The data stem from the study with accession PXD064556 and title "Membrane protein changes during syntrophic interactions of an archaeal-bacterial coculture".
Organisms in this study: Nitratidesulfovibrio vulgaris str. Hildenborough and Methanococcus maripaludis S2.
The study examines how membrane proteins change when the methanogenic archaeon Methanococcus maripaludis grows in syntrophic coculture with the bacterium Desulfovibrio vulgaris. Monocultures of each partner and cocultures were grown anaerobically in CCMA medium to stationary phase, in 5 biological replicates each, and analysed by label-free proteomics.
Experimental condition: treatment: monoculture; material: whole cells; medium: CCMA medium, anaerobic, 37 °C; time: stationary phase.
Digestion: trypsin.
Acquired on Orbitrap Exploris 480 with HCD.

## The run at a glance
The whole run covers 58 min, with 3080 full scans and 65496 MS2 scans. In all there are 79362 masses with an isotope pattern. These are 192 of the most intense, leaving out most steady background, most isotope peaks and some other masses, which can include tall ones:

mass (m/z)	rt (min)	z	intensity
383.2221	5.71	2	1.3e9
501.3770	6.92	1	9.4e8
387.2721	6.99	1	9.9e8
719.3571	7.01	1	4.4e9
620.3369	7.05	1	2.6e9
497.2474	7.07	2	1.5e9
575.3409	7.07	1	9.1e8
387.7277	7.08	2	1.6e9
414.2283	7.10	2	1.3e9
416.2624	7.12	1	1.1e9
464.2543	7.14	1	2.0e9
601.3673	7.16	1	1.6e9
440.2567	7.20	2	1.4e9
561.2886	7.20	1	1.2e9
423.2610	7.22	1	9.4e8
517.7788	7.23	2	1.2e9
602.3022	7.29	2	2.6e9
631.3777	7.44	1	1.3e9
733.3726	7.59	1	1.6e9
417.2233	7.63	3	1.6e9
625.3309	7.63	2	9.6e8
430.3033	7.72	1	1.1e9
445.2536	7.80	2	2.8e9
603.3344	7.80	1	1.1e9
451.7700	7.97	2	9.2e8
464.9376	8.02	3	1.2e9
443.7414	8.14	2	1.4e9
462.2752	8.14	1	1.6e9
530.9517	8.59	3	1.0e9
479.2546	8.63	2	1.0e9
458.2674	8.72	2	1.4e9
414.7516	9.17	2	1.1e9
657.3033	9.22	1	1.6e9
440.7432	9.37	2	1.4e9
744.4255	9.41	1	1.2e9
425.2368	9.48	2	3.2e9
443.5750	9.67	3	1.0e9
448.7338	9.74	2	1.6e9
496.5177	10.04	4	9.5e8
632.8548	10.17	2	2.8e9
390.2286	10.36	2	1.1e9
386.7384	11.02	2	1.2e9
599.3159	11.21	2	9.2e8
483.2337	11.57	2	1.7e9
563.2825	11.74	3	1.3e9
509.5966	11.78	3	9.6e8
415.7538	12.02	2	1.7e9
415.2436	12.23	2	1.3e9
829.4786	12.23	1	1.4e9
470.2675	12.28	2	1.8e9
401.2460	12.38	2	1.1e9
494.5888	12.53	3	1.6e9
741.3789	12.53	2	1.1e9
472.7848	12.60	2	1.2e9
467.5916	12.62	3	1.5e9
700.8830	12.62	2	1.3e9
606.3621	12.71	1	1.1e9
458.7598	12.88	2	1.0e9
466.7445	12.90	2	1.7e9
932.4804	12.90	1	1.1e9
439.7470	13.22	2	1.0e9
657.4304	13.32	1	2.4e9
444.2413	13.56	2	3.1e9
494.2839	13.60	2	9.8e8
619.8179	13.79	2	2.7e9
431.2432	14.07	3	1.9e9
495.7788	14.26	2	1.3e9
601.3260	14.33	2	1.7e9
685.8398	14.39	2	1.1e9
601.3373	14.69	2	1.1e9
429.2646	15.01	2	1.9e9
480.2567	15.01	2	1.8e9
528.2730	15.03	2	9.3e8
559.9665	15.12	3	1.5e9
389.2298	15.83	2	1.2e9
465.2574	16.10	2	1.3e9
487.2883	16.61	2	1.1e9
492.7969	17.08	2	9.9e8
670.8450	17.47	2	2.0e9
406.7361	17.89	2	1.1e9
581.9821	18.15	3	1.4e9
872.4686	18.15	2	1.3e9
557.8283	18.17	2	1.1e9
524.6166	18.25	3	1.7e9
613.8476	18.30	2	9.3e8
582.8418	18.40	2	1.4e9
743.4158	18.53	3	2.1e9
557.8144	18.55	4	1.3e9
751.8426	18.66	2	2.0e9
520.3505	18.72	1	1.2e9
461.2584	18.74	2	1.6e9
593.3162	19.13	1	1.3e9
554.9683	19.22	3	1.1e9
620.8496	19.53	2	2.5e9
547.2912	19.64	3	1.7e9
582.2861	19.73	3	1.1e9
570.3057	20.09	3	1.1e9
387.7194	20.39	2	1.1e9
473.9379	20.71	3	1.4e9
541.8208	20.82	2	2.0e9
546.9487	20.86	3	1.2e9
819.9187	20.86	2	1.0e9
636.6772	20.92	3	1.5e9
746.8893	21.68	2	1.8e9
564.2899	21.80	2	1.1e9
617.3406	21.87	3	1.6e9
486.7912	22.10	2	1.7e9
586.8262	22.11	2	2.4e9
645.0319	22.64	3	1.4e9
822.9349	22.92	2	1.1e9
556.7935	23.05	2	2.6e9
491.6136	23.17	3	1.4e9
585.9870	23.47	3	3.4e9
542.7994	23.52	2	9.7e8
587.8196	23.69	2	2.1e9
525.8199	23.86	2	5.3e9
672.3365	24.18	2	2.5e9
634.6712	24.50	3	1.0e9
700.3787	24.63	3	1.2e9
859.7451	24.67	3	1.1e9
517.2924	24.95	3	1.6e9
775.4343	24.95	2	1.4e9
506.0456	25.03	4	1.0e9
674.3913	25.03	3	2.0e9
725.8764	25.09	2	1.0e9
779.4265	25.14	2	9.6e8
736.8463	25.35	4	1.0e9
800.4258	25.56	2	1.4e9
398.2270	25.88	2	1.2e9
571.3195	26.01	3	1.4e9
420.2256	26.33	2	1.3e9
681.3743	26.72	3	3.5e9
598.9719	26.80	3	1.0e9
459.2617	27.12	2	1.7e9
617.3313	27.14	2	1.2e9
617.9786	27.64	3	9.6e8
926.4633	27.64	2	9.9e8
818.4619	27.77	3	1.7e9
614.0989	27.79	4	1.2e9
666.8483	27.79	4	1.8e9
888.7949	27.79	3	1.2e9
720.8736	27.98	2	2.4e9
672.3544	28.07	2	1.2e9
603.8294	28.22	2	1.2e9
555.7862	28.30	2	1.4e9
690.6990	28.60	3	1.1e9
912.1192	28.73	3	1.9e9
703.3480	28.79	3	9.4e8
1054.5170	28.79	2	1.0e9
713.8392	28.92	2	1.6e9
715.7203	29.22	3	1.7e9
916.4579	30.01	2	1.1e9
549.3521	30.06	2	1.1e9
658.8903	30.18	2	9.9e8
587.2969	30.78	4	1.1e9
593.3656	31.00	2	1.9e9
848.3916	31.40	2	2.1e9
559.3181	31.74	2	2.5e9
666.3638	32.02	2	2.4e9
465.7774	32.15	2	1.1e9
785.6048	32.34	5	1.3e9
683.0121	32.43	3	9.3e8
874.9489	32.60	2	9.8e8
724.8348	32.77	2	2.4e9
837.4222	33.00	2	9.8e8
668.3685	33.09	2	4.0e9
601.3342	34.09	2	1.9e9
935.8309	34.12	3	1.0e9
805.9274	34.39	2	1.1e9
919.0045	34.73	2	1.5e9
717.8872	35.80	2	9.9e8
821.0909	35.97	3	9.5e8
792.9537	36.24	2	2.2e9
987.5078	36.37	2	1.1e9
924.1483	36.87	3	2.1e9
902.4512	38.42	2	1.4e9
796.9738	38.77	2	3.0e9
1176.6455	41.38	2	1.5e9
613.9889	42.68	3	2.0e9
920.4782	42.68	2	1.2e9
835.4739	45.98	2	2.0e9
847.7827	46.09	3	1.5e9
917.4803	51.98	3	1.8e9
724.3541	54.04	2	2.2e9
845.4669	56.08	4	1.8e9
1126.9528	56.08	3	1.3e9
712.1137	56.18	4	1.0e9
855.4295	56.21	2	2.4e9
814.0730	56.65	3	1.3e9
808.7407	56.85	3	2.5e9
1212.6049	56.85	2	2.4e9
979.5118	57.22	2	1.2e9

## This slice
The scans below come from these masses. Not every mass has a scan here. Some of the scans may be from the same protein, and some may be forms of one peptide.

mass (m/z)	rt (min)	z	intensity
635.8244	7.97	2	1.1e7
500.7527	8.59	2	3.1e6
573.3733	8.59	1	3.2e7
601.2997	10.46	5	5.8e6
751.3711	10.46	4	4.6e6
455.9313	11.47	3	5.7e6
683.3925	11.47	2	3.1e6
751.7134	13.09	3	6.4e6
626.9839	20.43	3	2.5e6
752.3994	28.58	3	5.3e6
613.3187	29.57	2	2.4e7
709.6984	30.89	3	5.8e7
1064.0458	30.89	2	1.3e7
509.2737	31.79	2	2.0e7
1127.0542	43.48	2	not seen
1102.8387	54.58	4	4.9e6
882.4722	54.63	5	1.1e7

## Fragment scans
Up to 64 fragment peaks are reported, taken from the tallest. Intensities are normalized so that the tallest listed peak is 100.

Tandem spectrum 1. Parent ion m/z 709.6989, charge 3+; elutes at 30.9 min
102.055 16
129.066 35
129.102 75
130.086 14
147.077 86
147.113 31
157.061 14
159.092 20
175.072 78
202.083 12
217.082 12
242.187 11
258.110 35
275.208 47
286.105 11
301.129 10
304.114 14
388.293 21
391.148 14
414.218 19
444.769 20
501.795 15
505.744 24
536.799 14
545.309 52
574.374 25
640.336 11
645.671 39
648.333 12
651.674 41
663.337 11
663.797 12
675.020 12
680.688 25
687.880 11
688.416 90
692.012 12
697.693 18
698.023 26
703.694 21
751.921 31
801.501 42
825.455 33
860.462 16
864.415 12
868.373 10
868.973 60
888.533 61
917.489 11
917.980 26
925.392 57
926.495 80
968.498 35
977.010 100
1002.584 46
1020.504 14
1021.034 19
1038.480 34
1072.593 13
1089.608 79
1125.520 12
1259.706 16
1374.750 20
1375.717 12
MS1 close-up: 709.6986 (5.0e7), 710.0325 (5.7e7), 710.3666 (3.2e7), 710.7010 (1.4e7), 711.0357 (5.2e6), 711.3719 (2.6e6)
Explained peaks: y1-H2O 129.102 | y1-NH3 130.086 | a2 147.077 | y1 147.113 | b2-H2O 157.061 | imm(W) 159.092 | b2 175.072 | internal SN 202.083 | internal TD 217.082 | internal LK 242.187 | b3-H2O 258.110 | y2 275.208 | internal STD-H2O 286.105 | internal NW 301.129 | internal STD 304.114 | y3 388.293 | b4 391.148 | internal INW 414.218 | y7(2+) 444.769 | y8(2+) 501.795 | y9-NH3(2+) 536.799 | y9(2+) 545.309 | y4 574.374 | y17(3+) 651.674 | b13(2+) 663.797 | y18(3+) 680.688 | y12(2+) 687.880 | y5 688.416 | parent-H2O(3+) 703.694 | y13(2+) 751.921 | y6 801.501 | y14(2+) 825.455 | y15-NH3(2+) 860.462 | b8 868.373 | y15(2+) 868.973 | y7 888.533 | y16-H2O(2+) 917.489 | y16-NH3(2+) 917.980 | b9 925.392 | y16(2+) 926.495 | y17-NH3(2+) 968.498 | y17(2+) 977.010 | y8 1002.584 | b10 1038.480 | y9-NH3 1072.593 | y9 1089.608 | b11 1125.520 | y11 1259.706 | y12 1374.750
Call: SSTDSFKDGISNSINWLKK
Chance of being right: 99%
Protein: NYN domain-containing protein (MMP1050, Q6LYE1)

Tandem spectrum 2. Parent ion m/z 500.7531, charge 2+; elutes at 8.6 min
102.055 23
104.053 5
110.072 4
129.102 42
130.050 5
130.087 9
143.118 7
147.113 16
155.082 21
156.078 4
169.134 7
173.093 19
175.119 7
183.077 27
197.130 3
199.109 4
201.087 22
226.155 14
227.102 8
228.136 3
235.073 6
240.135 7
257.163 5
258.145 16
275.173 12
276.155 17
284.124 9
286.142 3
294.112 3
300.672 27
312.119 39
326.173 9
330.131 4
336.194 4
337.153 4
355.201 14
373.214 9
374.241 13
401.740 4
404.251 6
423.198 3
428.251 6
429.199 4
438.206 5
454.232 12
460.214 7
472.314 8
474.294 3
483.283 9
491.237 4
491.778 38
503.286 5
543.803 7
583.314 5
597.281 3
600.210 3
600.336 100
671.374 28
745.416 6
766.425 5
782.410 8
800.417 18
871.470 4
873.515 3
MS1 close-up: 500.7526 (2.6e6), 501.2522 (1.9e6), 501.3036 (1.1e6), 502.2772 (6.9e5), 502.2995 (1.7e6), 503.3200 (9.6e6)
Explained peaks: a1 102.055 | y1-H2O 129.102 | y1-NH3 130.087 | y1 147.113 | a2 173.093 | b2-H2O 183.077 | internal PE-CO 199.109 | b2 201.087 | internal PE 227.102 | internal VQ 228.136 | y2-H2O 257.163 | y2-NH3 258.145 | y2 275.173 | y5(2+) 300.672 | b3-H2O 312.119 | internal PEV 326.173 | b3 330.131 | y6(2+) 336.194 | y3 374.241 | internal PEVQ 454.232 | y4 503.286 | y5-NH3 583.314 | y5 600.336 | y6 671.374 | y7-H2O 782.410 | y7 800.417
Call: EAEAPEVQK
Chance of being right: 99%
Protein: NYN domain-containing protein (MMP1050, Q6LYE1)

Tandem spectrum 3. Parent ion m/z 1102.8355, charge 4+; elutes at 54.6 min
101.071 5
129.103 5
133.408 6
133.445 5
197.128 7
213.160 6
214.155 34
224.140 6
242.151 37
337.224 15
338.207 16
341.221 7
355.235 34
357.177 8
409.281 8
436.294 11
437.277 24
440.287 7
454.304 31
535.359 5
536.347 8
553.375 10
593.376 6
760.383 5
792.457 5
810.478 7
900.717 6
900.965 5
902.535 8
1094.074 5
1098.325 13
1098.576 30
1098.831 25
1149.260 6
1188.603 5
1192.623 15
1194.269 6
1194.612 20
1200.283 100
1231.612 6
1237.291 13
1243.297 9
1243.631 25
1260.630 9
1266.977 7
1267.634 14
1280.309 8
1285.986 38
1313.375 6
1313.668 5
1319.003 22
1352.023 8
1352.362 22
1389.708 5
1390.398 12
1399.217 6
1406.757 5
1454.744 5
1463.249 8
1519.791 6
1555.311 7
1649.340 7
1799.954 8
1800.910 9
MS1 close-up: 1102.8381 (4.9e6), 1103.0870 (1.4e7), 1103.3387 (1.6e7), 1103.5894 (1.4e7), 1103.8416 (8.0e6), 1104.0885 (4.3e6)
Explained peaks: a1 101.071 | y1-H2O 129.103 | internal IV 213.160 | a2 214.155 | b2-H2O 224.140 | b2 242.151 | b3-H2O 337.224 | b3-NH3 338.207 | b3 355.235 | internal VGAE 357.177 | b4-H2O 436.294 | b4-NH3 437.277 | b4 454.304 | b5-H2O 535.359 | b5-NH3 536.347 | b5 553.375 | b6-NH3 593.376 | b8-H2O 792.457 | b8 810.478 | y7 902.535 | parent-H2O(4+) 1098.325 | parent-NH3(4+) 1098.576 | parent-NH3(4+) isotope 1098.831 | y19(2+) 1192.623 | y31(3+) 1200.283 | y32(3+) 1243.297 | y32(3+) isotope 1243.631 | y33(3+) 1266.977 | y34(3+) 1285.986 | y35(3+) 1319.003 | y36(3+) 1352.023 | y36(3+) isotope 1352.362 | y37(3+) 1389.708 | y23(2+) 1399.217 | y11 1406.757 | y24-NH3(2+) 1454.744 | y24(2+) 1463.249 | y25(2+) 1519.791 | y26(2+) 1555.311 | y28(2+) 1649.340 | y31(2+) 1799.954
Call: QIIVVGAEPGFSTAIQNIADHVIRVEEDFELDKEKLEQK
Chance of being right: 90%
Protein: NYN domain-containing protein (MMP1050, Q6LYE1)

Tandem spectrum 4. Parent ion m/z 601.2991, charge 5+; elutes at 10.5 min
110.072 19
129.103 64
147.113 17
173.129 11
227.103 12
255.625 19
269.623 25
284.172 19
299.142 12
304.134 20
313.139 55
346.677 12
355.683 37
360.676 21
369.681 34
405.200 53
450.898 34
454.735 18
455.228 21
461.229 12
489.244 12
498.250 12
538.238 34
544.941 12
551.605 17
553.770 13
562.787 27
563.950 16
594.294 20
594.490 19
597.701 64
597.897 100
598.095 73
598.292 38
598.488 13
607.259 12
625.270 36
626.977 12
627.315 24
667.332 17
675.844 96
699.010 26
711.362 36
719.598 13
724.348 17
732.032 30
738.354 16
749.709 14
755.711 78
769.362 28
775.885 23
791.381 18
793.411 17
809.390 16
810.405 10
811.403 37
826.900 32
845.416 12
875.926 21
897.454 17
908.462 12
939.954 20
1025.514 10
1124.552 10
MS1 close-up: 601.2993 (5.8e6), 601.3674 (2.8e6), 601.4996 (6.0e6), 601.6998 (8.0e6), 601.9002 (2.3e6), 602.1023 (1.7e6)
Explained peaks: imm(H) 110.072 | y1-H2O 129.103 | y1 147.113 | internal PE 227.103 | b4(2+) 269.623 | y2 284.172 | b5-H2O(2+) 304.134 | b5(2+) 313.139 | b6-H2O(2+) 360.676 | b6(2+) 369.681 | b7(2+) 405.200 | y11(3+) 450.898 | b8(2+) 454.735 | b12(3+) 461.229 | b9-H2O(2+) 489.244 | b9(2+) 498.250 | b4 538.238 | b15(3+) 551.605 | b10-H2O(2+) 553.770 | parent-H2O(5+) 597.701 | parent-NH3(5+) 597.897 | parent-NH3(5+) isotope 598.095 | parent-NH3(5+) 2nd isotope 598.292 | parent-NH3(5+) 3rd isotope 598.488 | b5-H2O 607.259 | b5 625.270 | y10(2+) 627.315 | y11-NH3(2+) 667.332 | y11(2+) 675.844 | y18(3+) 699.010 | y12(2+) 711.362 | y19(3+) 732.032 | b6 738.354 | y20(3+) 755.711 | y6 769.362 | y13(2+) 775.885 | b14(2+) 791.381 | y21(3+) 793.411 | b7 809.390 | y14(2+) 811.403 | b15(2+) 826.900 | y15(2+) 875.926 | y7 897.454 | b8 908.462 | b17(2+) 939.954 | y8 1025.514
Call: DREHSIAVSEKEAEAPEVQKNNQEHK
Chance of being right: 99%
Protein: NYN domain-containing protein (MMP1050, Q6LYE1)

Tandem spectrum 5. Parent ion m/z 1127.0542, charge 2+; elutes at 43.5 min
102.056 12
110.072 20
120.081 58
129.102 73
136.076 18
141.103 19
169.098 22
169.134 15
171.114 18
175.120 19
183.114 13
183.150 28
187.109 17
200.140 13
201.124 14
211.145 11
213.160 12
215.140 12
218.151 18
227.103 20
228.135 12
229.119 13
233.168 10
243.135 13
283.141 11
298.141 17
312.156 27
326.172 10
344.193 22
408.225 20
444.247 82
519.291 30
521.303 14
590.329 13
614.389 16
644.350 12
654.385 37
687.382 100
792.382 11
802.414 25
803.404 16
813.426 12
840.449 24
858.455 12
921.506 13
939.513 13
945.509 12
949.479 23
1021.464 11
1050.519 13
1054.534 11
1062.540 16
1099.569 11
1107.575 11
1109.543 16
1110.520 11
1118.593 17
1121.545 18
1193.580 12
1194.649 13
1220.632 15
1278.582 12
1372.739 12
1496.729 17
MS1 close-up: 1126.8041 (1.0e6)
Explained peaks: imm(E) 102.056 | imm(F) 120.081 | y1-H2O 129.102 | b2-H2O 183.114 | b2 201.124 | y3 408.225 | y4 521.303 | y8 921.506 | y13 1496.729
Call: ISAGDVDVEM[Oxidation]AVEGTELIFNK
Chance of being right: 90%
Protein: NYN domain-containing protein (MMP1050, Q6LYE1)

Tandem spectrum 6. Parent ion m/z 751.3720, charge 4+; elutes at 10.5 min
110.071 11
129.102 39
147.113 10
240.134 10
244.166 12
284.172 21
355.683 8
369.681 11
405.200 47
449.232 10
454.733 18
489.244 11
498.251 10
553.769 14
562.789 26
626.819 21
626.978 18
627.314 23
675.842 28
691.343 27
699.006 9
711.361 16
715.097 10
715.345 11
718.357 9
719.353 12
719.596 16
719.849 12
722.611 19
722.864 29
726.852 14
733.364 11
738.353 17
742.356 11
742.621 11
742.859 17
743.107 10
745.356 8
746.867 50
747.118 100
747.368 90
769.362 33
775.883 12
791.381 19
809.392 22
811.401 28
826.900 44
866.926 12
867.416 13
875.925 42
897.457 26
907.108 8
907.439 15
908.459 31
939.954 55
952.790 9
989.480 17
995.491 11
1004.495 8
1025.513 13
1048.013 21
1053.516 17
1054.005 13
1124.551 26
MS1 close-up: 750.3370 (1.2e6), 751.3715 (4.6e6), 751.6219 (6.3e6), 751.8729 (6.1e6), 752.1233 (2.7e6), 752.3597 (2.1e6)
Same neutral mass as scan 4, at another charge and at about the same time. Recurring here: that scan's y8, y10(2+), y11(2+), y12(2+), y13(2+), y14(2+), y15(2+) and y18(3+).
Explained peaks: imm(H) 110.071 | y1-H2O 129.102 | y1 147.113 | y2 284.172 | b6(2+) 369.681 | b7(2+) 405.200 | y7(2+) 449.232 | b8(2+) 454.733 | b9-H2O(2+) 489.244 | b9(2+) 498.251 | b10-H2O(2+) 553.769 | y9(2+) 562.789 | b11(2+) 626.819 | y10(2+) 627.314 | y11(2+) 675.842 | b12(2+) 691.343 | y18(3+) 699.006 | y12(2+) 711.361 | y25(4+) 722.611 | y25(4+) isotope 722.864 | b13(2+) 726.852 | b6 738.353 | parent-H2O(4+) 746.867 | parent-NH3(4+) 747.118 | parent-NH3(4+) isotope 747.368 | y6 769.362 | y13(2+) 775.883 | b14(2+) 791.381 | b7 809.392 | y14(2+) 811.401 | b15(2+) 826.900 | y15-NH3(2+) 867.416 | y15(2+) 875.925 | y7 897.457 | b24(3+) 907.108 | b24(3+) isotope 907.439 | b8 908.459 | b17(2+) 939.954 | b25(3+) 952.790 | b18(2+) 989.480 | b9 995.491 | y17(2+) 1004.495 | y8 1025.513 | y18(2+) 1048.013 | b19(2+) 1053.516
Call: DREHSIAVSEKEAEAPEVQKNNQEHK
Chance of being right: 99%
Protein: NYN domain-containing protein (MMP1050, Q6LYE1)

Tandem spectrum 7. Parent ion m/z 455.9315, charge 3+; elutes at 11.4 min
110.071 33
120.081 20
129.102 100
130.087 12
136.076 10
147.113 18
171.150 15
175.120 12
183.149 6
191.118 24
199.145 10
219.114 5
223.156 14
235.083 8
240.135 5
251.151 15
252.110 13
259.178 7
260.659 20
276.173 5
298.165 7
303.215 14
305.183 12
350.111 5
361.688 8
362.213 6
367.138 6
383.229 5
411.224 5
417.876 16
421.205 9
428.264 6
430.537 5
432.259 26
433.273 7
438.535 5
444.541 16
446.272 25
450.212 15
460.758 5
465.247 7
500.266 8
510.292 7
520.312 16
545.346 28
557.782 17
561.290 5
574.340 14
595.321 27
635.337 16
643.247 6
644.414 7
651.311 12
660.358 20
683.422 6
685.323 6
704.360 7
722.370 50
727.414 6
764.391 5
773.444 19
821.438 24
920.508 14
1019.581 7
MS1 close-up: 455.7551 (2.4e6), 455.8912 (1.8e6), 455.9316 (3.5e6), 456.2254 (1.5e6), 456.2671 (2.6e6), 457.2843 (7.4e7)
Explained peaks: imm(F) 120.081 | y1-H2O 129.102 | y1-NH3 130.087 | y1 147.113 | internal VV-CO 171.150 | a2 191.118 | internal VV 199.145 | b2 219.114 | y5(2+) 260.659 | internal FK 276.173 | y3 305.183 | y7(2+) 361.688 | y11(3+) 383.229 | y8(2+) 411.224 | b4-H2O 428.264 | y9(2+) 460.758 | y10(2+) 510.292 | y5 520.312 | b5 545.346 | y11(2+) 574.340 | y6 635.337 | b6 644.414 | y7-H2O 704.360 | y7 722.370 | y8 821.438 | y9 920.508 | y10 1019.581
Call: AFKVVVSDSKTGK
Chance of being right: 99%
Protein: Small ribosomal subunit protein eS6 (rps6e, Q6LXY7)

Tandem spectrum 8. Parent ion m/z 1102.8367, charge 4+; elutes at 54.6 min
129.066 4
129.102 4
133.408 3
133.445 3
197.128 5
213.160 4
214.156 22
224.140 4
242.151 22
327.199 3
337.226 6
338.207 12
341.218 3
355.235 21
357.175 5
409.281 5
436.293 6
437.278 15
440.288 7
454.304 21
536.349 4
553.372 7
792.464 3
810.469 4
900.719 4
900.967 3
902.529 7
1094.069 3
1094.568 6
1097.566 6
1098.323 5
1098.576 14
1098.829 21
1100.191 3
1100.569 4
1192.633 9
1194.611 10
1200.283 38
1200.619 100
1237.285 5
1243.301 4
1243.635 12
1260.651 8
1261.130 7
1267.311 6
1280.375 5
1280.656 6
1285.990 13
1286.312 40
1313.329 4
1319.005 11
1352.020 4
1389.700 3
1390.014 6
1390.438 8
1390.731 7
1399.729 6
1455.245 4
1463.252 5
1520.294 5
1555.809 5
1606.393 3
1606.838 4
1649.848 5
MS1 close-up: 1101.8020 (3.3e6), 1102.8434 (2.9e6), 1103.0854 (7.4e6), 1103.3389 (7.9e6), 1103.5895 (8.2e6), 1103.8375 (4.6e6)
The same precursor as scan 3 and at about the same time. Shared peaks include that scan's y7, y19(2+), y24(2+), y31(3+), y32(3+), y34(3+), y35(3+) and y36(3+).
Explained peaks: internal GA 129.066 | y1-H2O 129.102 | internal IV 213.160 | a2 214.156 | b2-H2O 224.140 | b2 242.151 | b3-H2O 337.226 | b3-NH3 338.207 | b3 355.235 | internal VGAE 357.175 | b4-H2O 436.293 | b4-NH3 437.278 | b4 454.304 | b5-NH3 536.349 | b5 553.372 | b8-H2O 792.464 | b8 810.469 | y7 902.529 | parent-H2O(4+) 1098.323 | parent-NH3(4+) 1098.576 | parent-NH3(4+) isotope 1098.829 | y19(2+) 1192.633 | y31(3+) 1200.283 | y31(3+) isotope 1200.619 | y32(3+) 1243.301 | y32(3+) isotope 1243.635 | y34(3+) 1285.990 | y35(3+) 1319.005 | y36(3+) 1352.020 | y23-NH3(2+) 1390.731 | y24(2+) 1463.252
Call: QIIVVGAEPGFSTAIQNIADHVIRVEEDFELDKEKLEQK
Chance of being right: 60%
Runners-up: none of these (prob. 40%)
Protein: NYN domain-containing protein (MMP1050, Q6LYE1), if the peptide is right

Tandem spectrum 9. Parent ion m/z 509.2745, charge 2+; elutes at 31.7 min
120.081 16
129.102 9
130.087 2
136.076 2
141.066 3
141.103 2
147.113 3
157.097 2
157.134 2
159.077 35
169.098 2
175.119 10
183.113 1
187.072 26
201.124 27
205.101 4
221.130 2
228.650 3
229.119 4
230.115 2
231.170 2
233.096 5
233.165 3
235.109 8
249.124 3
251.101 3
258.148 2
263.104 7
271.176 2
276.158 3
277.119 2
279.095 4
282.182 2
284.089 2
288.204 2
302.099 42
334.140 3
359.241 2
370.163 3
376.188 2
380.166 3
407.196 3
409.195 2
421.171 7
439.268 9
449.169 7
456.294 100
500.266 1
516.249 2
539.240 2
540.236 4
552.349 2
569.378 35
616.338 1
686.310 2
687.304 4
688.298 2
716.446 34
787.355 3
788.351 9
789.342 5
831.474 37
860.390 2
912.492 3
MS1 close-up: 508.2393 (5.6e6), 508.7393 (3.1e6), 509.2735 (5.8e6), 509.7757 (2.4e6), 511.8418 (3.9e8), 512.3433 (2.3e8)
Explained peaks: imm(F) 120.081 | internal PA-CO 141.103 | a2 159.077 | internal PA 169.098 | y1 175.119 | b2 187.072 | y4(2+) 228.650 | internal DF-CO 235.109 | internal DF 263.104 | y2-NH3 271.176 | internal LPA 282.182 | b3-H2O 284.089 | y2 288.204 | b3 302.099 | internal ADF 334.140 | y3 359.241 | internal DFL 376.188 | a4 421.171 | y4-NH3 439.268 | b4 449.169 | y4 456.294 | parent-H2O(2+) 500.266 | y5-NH3 552.349 | y5 569.378 | y6 716.446 | y7 831.474
Call: DADFLPAIR
Chance of being right: 99%
Protein: NYN domain-containing protein (MMP1050, Q6LYE1)

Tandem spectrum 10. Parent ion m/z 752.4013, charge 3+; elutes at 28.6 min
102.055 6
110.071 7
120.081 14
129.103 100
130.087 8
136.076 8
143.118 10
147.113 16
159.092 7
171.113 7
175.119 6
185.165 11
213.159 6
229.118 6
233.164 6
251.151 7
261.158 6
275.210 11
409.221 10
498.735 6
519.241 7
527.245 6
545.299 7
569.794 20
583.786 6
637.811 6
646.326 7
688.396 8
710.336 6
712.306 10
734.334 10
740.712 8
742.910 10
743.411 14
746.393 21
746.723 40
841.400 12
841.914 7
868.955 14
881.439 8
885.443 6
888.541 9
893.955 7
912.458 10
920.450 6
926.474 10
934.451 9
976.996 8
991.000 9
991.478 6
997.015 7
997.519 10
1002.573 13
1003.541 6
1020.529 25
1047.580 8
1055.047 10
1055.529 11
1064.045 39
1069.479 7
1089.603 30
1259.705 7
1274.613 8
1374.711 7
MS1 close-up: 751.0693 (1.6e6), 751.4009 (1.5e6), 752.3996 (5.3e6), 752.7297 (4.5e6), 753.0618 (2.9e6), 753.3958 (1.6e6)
Against scan 1, the neutral mass is about 128.11 Da heavier. The peaks in common include scan 1's y7, y8, y9, y9(2+), y11, y15(2+), y16(2+) and y17(2+).
Explained peaks: imm(F) 120.081 | y1-H2O 129.103 | y1-NH3 130.087 | internal GI-CO 143.118 | y1 147.113 | imm(W) 159.092 | internal GI 171.113 | y2 275.210 | b9(2+) 498.735 | b5 519.241 | b10(2+) 527.245 | y9(2+) 545.299 | b11(2+) 583.786 | y13-H2O(2+) 742.910 | y13-NH3(2+) 743.411 | parent-H2O(3+) 746.393 | parent-NH3(3+) 746.723 | b16(2+) 841.400 | y15(2+) 868.955 | b8 881.439 | y7 888.541 | y16(2+) 926.474 | b17(2+) 934.451 | y17(2+) 976.996 | b18(2+) 991.000 | y8 1002.573 | y18(2+) 1020.529 | b19(2+) 1055.047 | y19-NH3(2+) 1055.529 | y19(2+) 1064.045 | y9 1089.603 | y11 1259.705 | y12 1374.711
Call: KSSTDSFKDGISNSINWLKK
Chance of being right: 99%
Protein: NYN domain-containing protein (MMP1050, Q6LYE1)

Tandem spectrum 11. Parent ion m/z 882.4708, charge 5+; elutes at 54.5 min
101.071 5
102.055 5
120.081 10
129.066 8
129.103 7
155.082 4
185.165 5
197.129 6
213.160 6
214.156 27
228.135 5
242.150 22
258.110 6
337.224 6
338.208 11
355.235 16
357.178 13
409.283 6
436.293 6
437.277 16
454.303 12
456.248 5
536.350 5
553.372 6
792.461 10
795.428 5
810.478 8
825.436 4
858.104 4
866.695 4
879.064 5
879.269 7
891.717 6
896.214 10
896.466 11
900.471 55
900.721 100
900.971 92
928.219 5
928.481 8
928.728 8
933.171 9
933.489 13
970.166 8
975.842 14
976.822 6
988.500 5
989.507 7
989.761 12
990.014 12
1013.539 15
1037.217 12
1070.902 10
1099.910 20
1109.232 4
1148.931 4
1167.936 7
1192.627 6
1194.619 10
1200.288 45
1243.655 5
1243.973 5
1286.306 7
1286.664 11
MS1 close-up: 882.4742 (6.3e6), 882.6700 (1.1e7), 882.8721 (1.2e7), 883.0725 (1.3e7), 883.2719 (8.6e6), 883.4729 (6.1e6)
Same neutral mass as scan 3, at another charge and at about the same time. Shared peaks include that scan's b2, b3, b4, b5, b8, y19(2+) and y31(3+).
Explained peaks: a1 101.071 | imm(E) 102.055 | imm(F) 120.081 | y1-H2O 129.103 | a2 214.156 | internal VGA 228.135 | b2 242.150 | internal GAE 258.110 | b3-H2O 337.224 | b3-NH3 338.208 | b3 355.235 | internal VGAE 357.178 | b4-H2O 436.293 | b4-NH3 437.277 | b4 454.303 | b5-NH3 536.350 | b5 553.372 | b8-H2O 792.461 | y19(3+) 795.428 | b8 810.478 | parent-NH3(5+) 879.064 | parent-NH3(5+) isotope 879.269 | y24(3+) 975.842 | y25(3+) 1013.539 | y26(3+) 1037.217 | y27(3+) 1070.902 | y28(3+) 1099.910 | y29(3+) 1148.931 | y30(3+) 1167.936 | y19(2+) 1192.627 | y31(3+) 1200.288
Call: QIIVVGAEPGFSTAIQNIADHVIRVEEDFELDKEKLEQK
Chance of being right: 90%
Protein: NYN domain-containing protein (MMP1050, Q6LYE1)

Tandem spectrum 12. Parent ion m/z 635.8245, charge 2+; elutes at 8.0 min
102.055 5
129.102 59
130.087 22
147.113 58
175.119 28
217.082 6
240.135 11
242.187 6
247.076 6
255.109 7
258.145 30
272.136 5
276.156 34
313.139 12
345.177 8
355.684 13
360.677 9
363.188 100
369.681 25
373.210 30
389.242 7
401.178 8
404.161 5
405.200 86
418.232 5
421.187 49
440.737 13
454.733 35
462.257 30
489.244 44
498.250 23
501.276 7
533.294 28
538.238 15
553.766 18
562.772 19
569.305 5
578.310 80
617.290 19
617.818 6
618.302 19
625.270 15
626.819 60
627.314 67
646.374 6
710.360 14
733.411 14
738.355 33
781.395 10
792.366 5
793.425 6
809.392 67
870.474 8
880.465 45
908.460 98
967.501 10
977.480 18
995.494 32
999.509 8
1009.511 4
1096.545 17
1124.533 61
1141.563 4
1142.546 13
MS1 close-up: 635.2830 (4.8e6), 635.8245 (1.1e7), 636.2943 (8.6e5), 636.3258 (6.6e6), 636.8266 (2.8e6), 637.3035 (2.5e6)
Relative to scan 6, the neutral mass is about 1731.82 Da lighter. The peaks in common include that scan's b6(2+), b7, b7(2+), b8, b8(2+), b9, b9(2+) and y1.
Explained peaks: imm(E) 102.055 | y1-H2O 129.102 | y1-NH3 130.087 | y1 147.113 | internal SE 217.082 | b2-NH3 255.109 | y2-H2O 258.145 | b2 272.136 | y2 276.156 | b5(2+) 313.139 | y3-H2O 345.177 | b6-H2O(2+) 360.677 | y3 363.188 | b6(2+) 369.681 | b3 401.178 | b7(2+) 405.200 | b8(2+) 454.733 | y4 462.257 | b9-H2O(2+) 489.244 | b9(2+) 498.250 | y5 533.294 | b4 538.238 | b10-H2O(2+) 553.766 | b10(2+) 562.772 | y10-H2O(2+) 569.305 | y10(2+) 578.310 | b5 625.270 | parent-H2O(2+) 626.819 | parent-NH3(2+) 627.314 | y6 646.374 | a6 710.360 | y7 733.411 | b6 738.355 | a7 781.395 | b7-NH3 792.366 | b7 809.392 | y8 870.474 | a8 880.465 | b8 908.460 | a9 967.501 | b9-H2O 977.480 | b9 995.494 | y9 999.509 | a10 1096.545 | b10 1124.533
Call: DREHSIAVSEK
Chance of being right: 99%
Protein: NYN domain-containing protein (MMP1050, Q6LYE1)

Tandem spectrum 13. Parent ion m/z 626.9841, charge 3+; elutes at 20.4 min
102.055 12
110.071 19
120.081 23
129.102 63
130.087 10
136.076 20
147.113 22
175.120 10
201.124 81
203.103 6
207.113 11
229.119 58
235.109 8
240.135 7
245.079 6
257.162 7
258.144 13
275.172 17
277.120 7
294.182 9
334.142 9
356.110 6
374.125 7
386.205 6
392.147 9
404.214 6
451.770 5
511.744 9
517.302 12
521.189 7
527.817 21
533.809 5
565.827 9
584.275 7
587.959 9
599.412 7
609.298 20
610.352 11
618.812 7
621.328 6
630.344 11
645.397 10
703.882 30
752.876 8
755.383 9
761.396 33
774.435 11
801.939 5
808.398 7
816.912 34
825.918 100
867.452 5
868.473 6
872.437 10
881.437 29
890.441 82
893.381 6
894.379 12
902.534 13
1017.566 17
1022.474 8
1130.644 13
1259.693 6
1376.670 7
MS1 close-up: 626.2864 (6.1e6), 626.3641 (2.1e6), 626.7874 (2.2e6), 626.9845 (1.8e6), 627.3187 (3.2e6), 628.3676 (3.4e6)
Explained peaks: imm(E) 102.055 | imm(F) 120.081 | y1-H2O 129.102 | y1-NH3 130.087 | y1 147.113 | a2 201.124 | b2 229.119 | internal ED 245.079 | y2-H2O 257.162 | y2-NH3 258.144 | y2 275.172 | internal FE 277.120 | y3-H2O 386.205 | internal EDF 392.147 | y3 404.214 | y7(2+) 451.770 | y4 517.302 | internal EEDF 521.189 | y9(2+) 565.827 | y10(2+) 630.344 | y5 645.397 | y11(2+) 703.882 | y12-NH3(2+) 752.876 | y12(2+) 761.396 | y6 774.435 | y13-H2O(2+) 816.912 | y13(2+) 825.918 | y14-H2O(2+) 881.437 | y14(2+) 890.441 | y7 902.534 | y8 1017.566 | y9 1130.644 | y10 1259.693
Call: VEEDFELDKEKLEQK
Chance of being right: 99%
Protein: NYN domain-containing protein (MMP1050, Q6LYE1)

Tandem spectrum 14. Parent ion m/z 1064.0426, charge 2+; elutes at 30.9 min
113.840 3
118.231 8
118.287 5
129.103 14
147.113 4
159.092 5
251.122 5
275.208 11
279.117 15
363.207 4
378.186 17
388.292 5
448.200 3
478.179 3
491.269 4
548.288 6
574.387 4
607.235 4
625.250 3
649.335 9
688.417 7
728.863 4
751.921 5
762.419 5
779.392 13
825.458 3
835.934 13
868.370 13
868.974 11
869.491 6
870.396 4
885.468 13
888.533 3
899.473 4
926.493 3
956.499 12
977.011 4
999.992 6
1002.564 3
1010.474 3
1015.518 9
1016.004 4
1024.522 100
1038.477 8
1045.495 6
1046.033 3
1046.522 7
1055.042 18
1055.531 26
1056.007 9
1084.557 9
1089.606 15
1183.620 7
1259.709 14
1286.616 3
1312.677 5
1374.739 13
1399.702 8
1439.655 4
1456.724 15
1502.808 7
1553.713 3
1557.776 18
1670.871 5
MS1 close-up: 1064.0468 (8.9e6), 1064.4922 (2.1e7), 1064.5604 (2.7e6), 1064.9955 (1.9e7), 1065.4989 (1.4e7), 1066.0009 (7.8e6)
Same neutral mass as scan 1, in a different charge state and at about the same time. The peaks in common include that scan's y9, y11, y12, y13(2+), y14(2+), y15(2+), y16(2+) and y17(2+).
Explained peaks: y1-H2O 129.103 | y1 147.113 | imm(W) 159.092 | y2 275.208 | y3 388.292 | b5 478.179 | b6-H2O 607.235 | b6 625.250 | y5 688.417 | y13(2+) 751.921 | y14(2+) 825.458 | b8 868.370 | y15(2+) 868.974 | b16(2+) 870.396 | y7 888.533 | y16(2+) 926.493 | y17(2+) 977.011 | b10 1038.477 | parent-H2O(2+) 1055.042 | parent-NH3(2+) 1055.531 | y9 1089.606 | y11 1259.709 | y12 1374.739 | b14 1439.655 | b15 1553.713
Call: SSTDSFKDGISNSINWLKK
Chance of being right: 99%
Protein: NYN domain-containing protein (MMP1050, Q6LYE1)

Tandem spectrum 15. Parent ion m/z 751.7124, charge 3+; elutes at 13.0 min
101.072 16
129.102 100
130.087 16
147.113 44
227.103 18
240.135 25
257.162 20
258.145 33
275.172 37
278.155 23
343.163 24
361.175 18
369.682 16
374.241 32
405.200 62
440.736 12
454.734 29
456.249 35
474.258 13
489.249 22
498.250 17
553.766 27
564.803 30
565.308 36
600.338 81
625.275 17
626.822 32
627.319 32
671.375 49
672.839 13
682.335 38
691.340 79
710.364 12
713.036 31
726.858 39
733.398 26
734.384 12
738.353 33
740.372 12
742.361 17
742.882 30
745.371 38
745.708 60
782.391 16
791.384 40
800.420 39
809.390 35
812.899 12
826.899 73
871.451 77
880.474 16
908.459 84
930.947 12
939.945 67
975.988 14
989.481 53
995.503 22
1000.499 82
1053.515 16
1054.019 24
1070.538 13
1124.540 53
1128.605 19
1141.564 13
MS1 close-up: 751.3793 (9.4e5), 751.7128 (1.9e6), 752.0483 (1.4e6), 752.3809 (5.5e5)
Explained peaks: imm(Q) 101.072 | y1-H2O 129.102 | y1-NH3 130.087 | y1 147.113 | internal PE 227.103 | y2-H2O 257.162 | y2-NH3 258.145 | y2 275.172 | b6(2+) 369.682 | y3 374.241 | b7(2+) 405.200 | b8(2+) 454.734 | b9-H2O(2+) 489.249 | b9(2+) 498.250 | b10-H2O(2+) 553.766 | y10(2+) 564.803 | y10(2+) isotope 565.308 | y5 600.338 | b5 625.275 | b11(2+) 626.822 | b11(2+) isotope 627.319 | y6 671.375 | y12(2+) 672.839 | b12-H2O(2+) 682.335 | b12(2+) 691.340 | a6 710.364 | y19(3+) 713.036 | b13(2+) 726.858 | b6 738.353 | parent-H2O(3+) 745.371 | parent-NH3(3+) 745.708 | b14(2+) 791.384 | y7 800.420 | b7 809.390 | b15(2+) 826.899 | y8 871.451 | b8 908.459 | b17-H2O(2+) 930.947 | b17(2+) 939.945 | b18(2+) 989.481 | b9 995.503 | y9 1000.499 | b19(2+) 1053.515 | b19(2+) isotope 1054.019 | b10 1124.540 | y10 1128.605
Call: DREHSIAVSEKEAEAPEVQK selected as M+1
Chance of being right: 99%
Protein: NYN domain-containing protein (MMP1050, Q6LYE1)

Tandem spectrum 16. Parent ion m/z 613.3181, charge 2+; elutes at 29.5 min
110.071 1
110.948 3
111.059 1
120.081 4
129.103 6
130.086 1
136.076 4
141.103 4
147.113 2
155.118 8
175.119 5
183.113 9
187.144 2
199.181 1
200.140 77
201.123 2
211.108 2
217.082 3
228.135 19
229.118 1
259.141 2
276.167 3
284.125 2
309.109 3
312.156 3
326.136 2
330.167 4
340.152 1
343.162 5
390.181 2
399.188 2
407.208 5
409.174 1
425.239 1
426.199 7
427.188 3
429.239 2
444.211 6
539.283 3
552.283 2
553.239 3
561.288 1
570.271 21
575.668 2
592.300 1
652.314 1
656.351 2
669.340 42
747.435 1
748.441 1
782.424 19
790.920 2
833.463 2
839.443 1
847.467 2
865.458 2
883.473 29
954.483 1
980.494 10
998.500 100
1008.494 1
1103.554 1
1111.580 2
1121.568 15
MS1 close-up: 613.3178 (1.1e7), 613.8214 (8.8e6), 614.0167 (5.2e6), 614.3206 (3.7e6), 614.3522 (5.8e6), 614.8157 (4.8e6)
Explained peaks: imm(Y) 136.076 | y1 175.119 | a2 200.140 | internal ID-CO 201.123 | b2-NH3 211.108 | internal DT 217.082 | b2 228.135 | internal ID 229.118 | y2-NH3 259.141 | y2 276.167 | internal IDT-H2O 312.156 | b3-NH3 326.136 | internal IDT 330.167 | b3 343.162 | y3-NH3 390.181 | y3 407.208 | b4-H2O 426.199 | b4-NH3 427.188 | b4 444.211 | b5-H2O 539.283 | y4 570.271 | y5-NH3 652.314 | y5 669.340 | y6 782.424 | y7-H2O 865.458 | y7 883.473 | y8-H2O 980.494 | y8 998.500 | y9 1111.580
Call: NIDTIVYMTR
Chance of being right: 50%
Runners-up: NLDTLVYMTR (prob. 50%)
Protein: NYN domain-containing protein (MMP1050, Q6LYE1)

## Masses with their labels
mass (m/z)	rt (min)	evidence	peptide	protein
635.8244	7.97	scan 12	DREHSIAVSEK	NYN domain-containing protein (Q6LYE1)
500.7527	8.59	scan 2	EAEAPEVQK	NYN domain-containing protein (Q6LYE1)
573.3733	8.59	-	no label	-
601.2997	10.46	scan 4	DREHSIAVSEKEAEAPEVQKNNQEHK	NYN domain-containing protein (Q6LYE1)
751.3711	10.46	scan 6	DREHSIAVSEKEAEAPEVQKNNQEHK	NYN domain-containing protein (Q6LYE1)
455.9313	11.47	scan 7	AFKVVVSDSKTGK	rps6e
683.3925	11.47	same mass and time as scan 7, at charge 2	AFKVVVSDSKTGK	rps6e
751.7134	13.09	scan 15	DREHSIAVSEKEAEAPEVQK selected as M+1	NYN domain-containing protein (Q6LYE1)
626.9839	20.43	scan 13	VEEDFELDKEKLEQK	NYN domain-containing protein (Q6LYE1)
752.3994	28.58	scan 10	KSSTDSFKDGISNSINWLKK	NYN domain-containing protein (Q6LYE1)
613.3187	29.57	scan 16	NIDTIVYMTR (I or L uncertain)	NYN domain-containing protein (Q6LYE1)
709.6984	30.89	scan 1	SSTDSFKDGISNSINWLKK	NYN domain-containing protein (Q6LYE1)
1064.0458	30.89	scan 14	SSTDSFKDGISNSINWLKK	NYN domain-containing protein (Q6LYE1)
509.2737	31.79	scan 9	DADFLPAIR	NYN domain-containing protein (Q6LYE1)
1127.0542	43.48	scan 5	ISAGDVDVEM[Oxidation]AVEGTELIFNK	NYN domain-containing protein (Q6LYE1)
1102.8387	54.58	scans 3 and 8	QIIVVGAEPGFSTAIQNIADHVIRVEEDFELDKEKLEQK	NYN domain-containing protein (Q6LYE1)
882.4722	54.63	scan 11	QIIVVGAEPGFSTAIQNIADHVIRVEEDFELDKEKLEQK	NYN domain-containing protein (Q6LYE1)

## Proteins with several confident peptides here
- Scans 1, 2, 3, 4, 5, 6, 9, 10, 11, 12, 13, 14, 15 and 16: 11 peptides of NYN domain-containing protein (MMP1050, Q6LYE1). These scans cover residues 82-121, 129-167 and 170-215 of its 215 residues. Scan 8 may belong here too.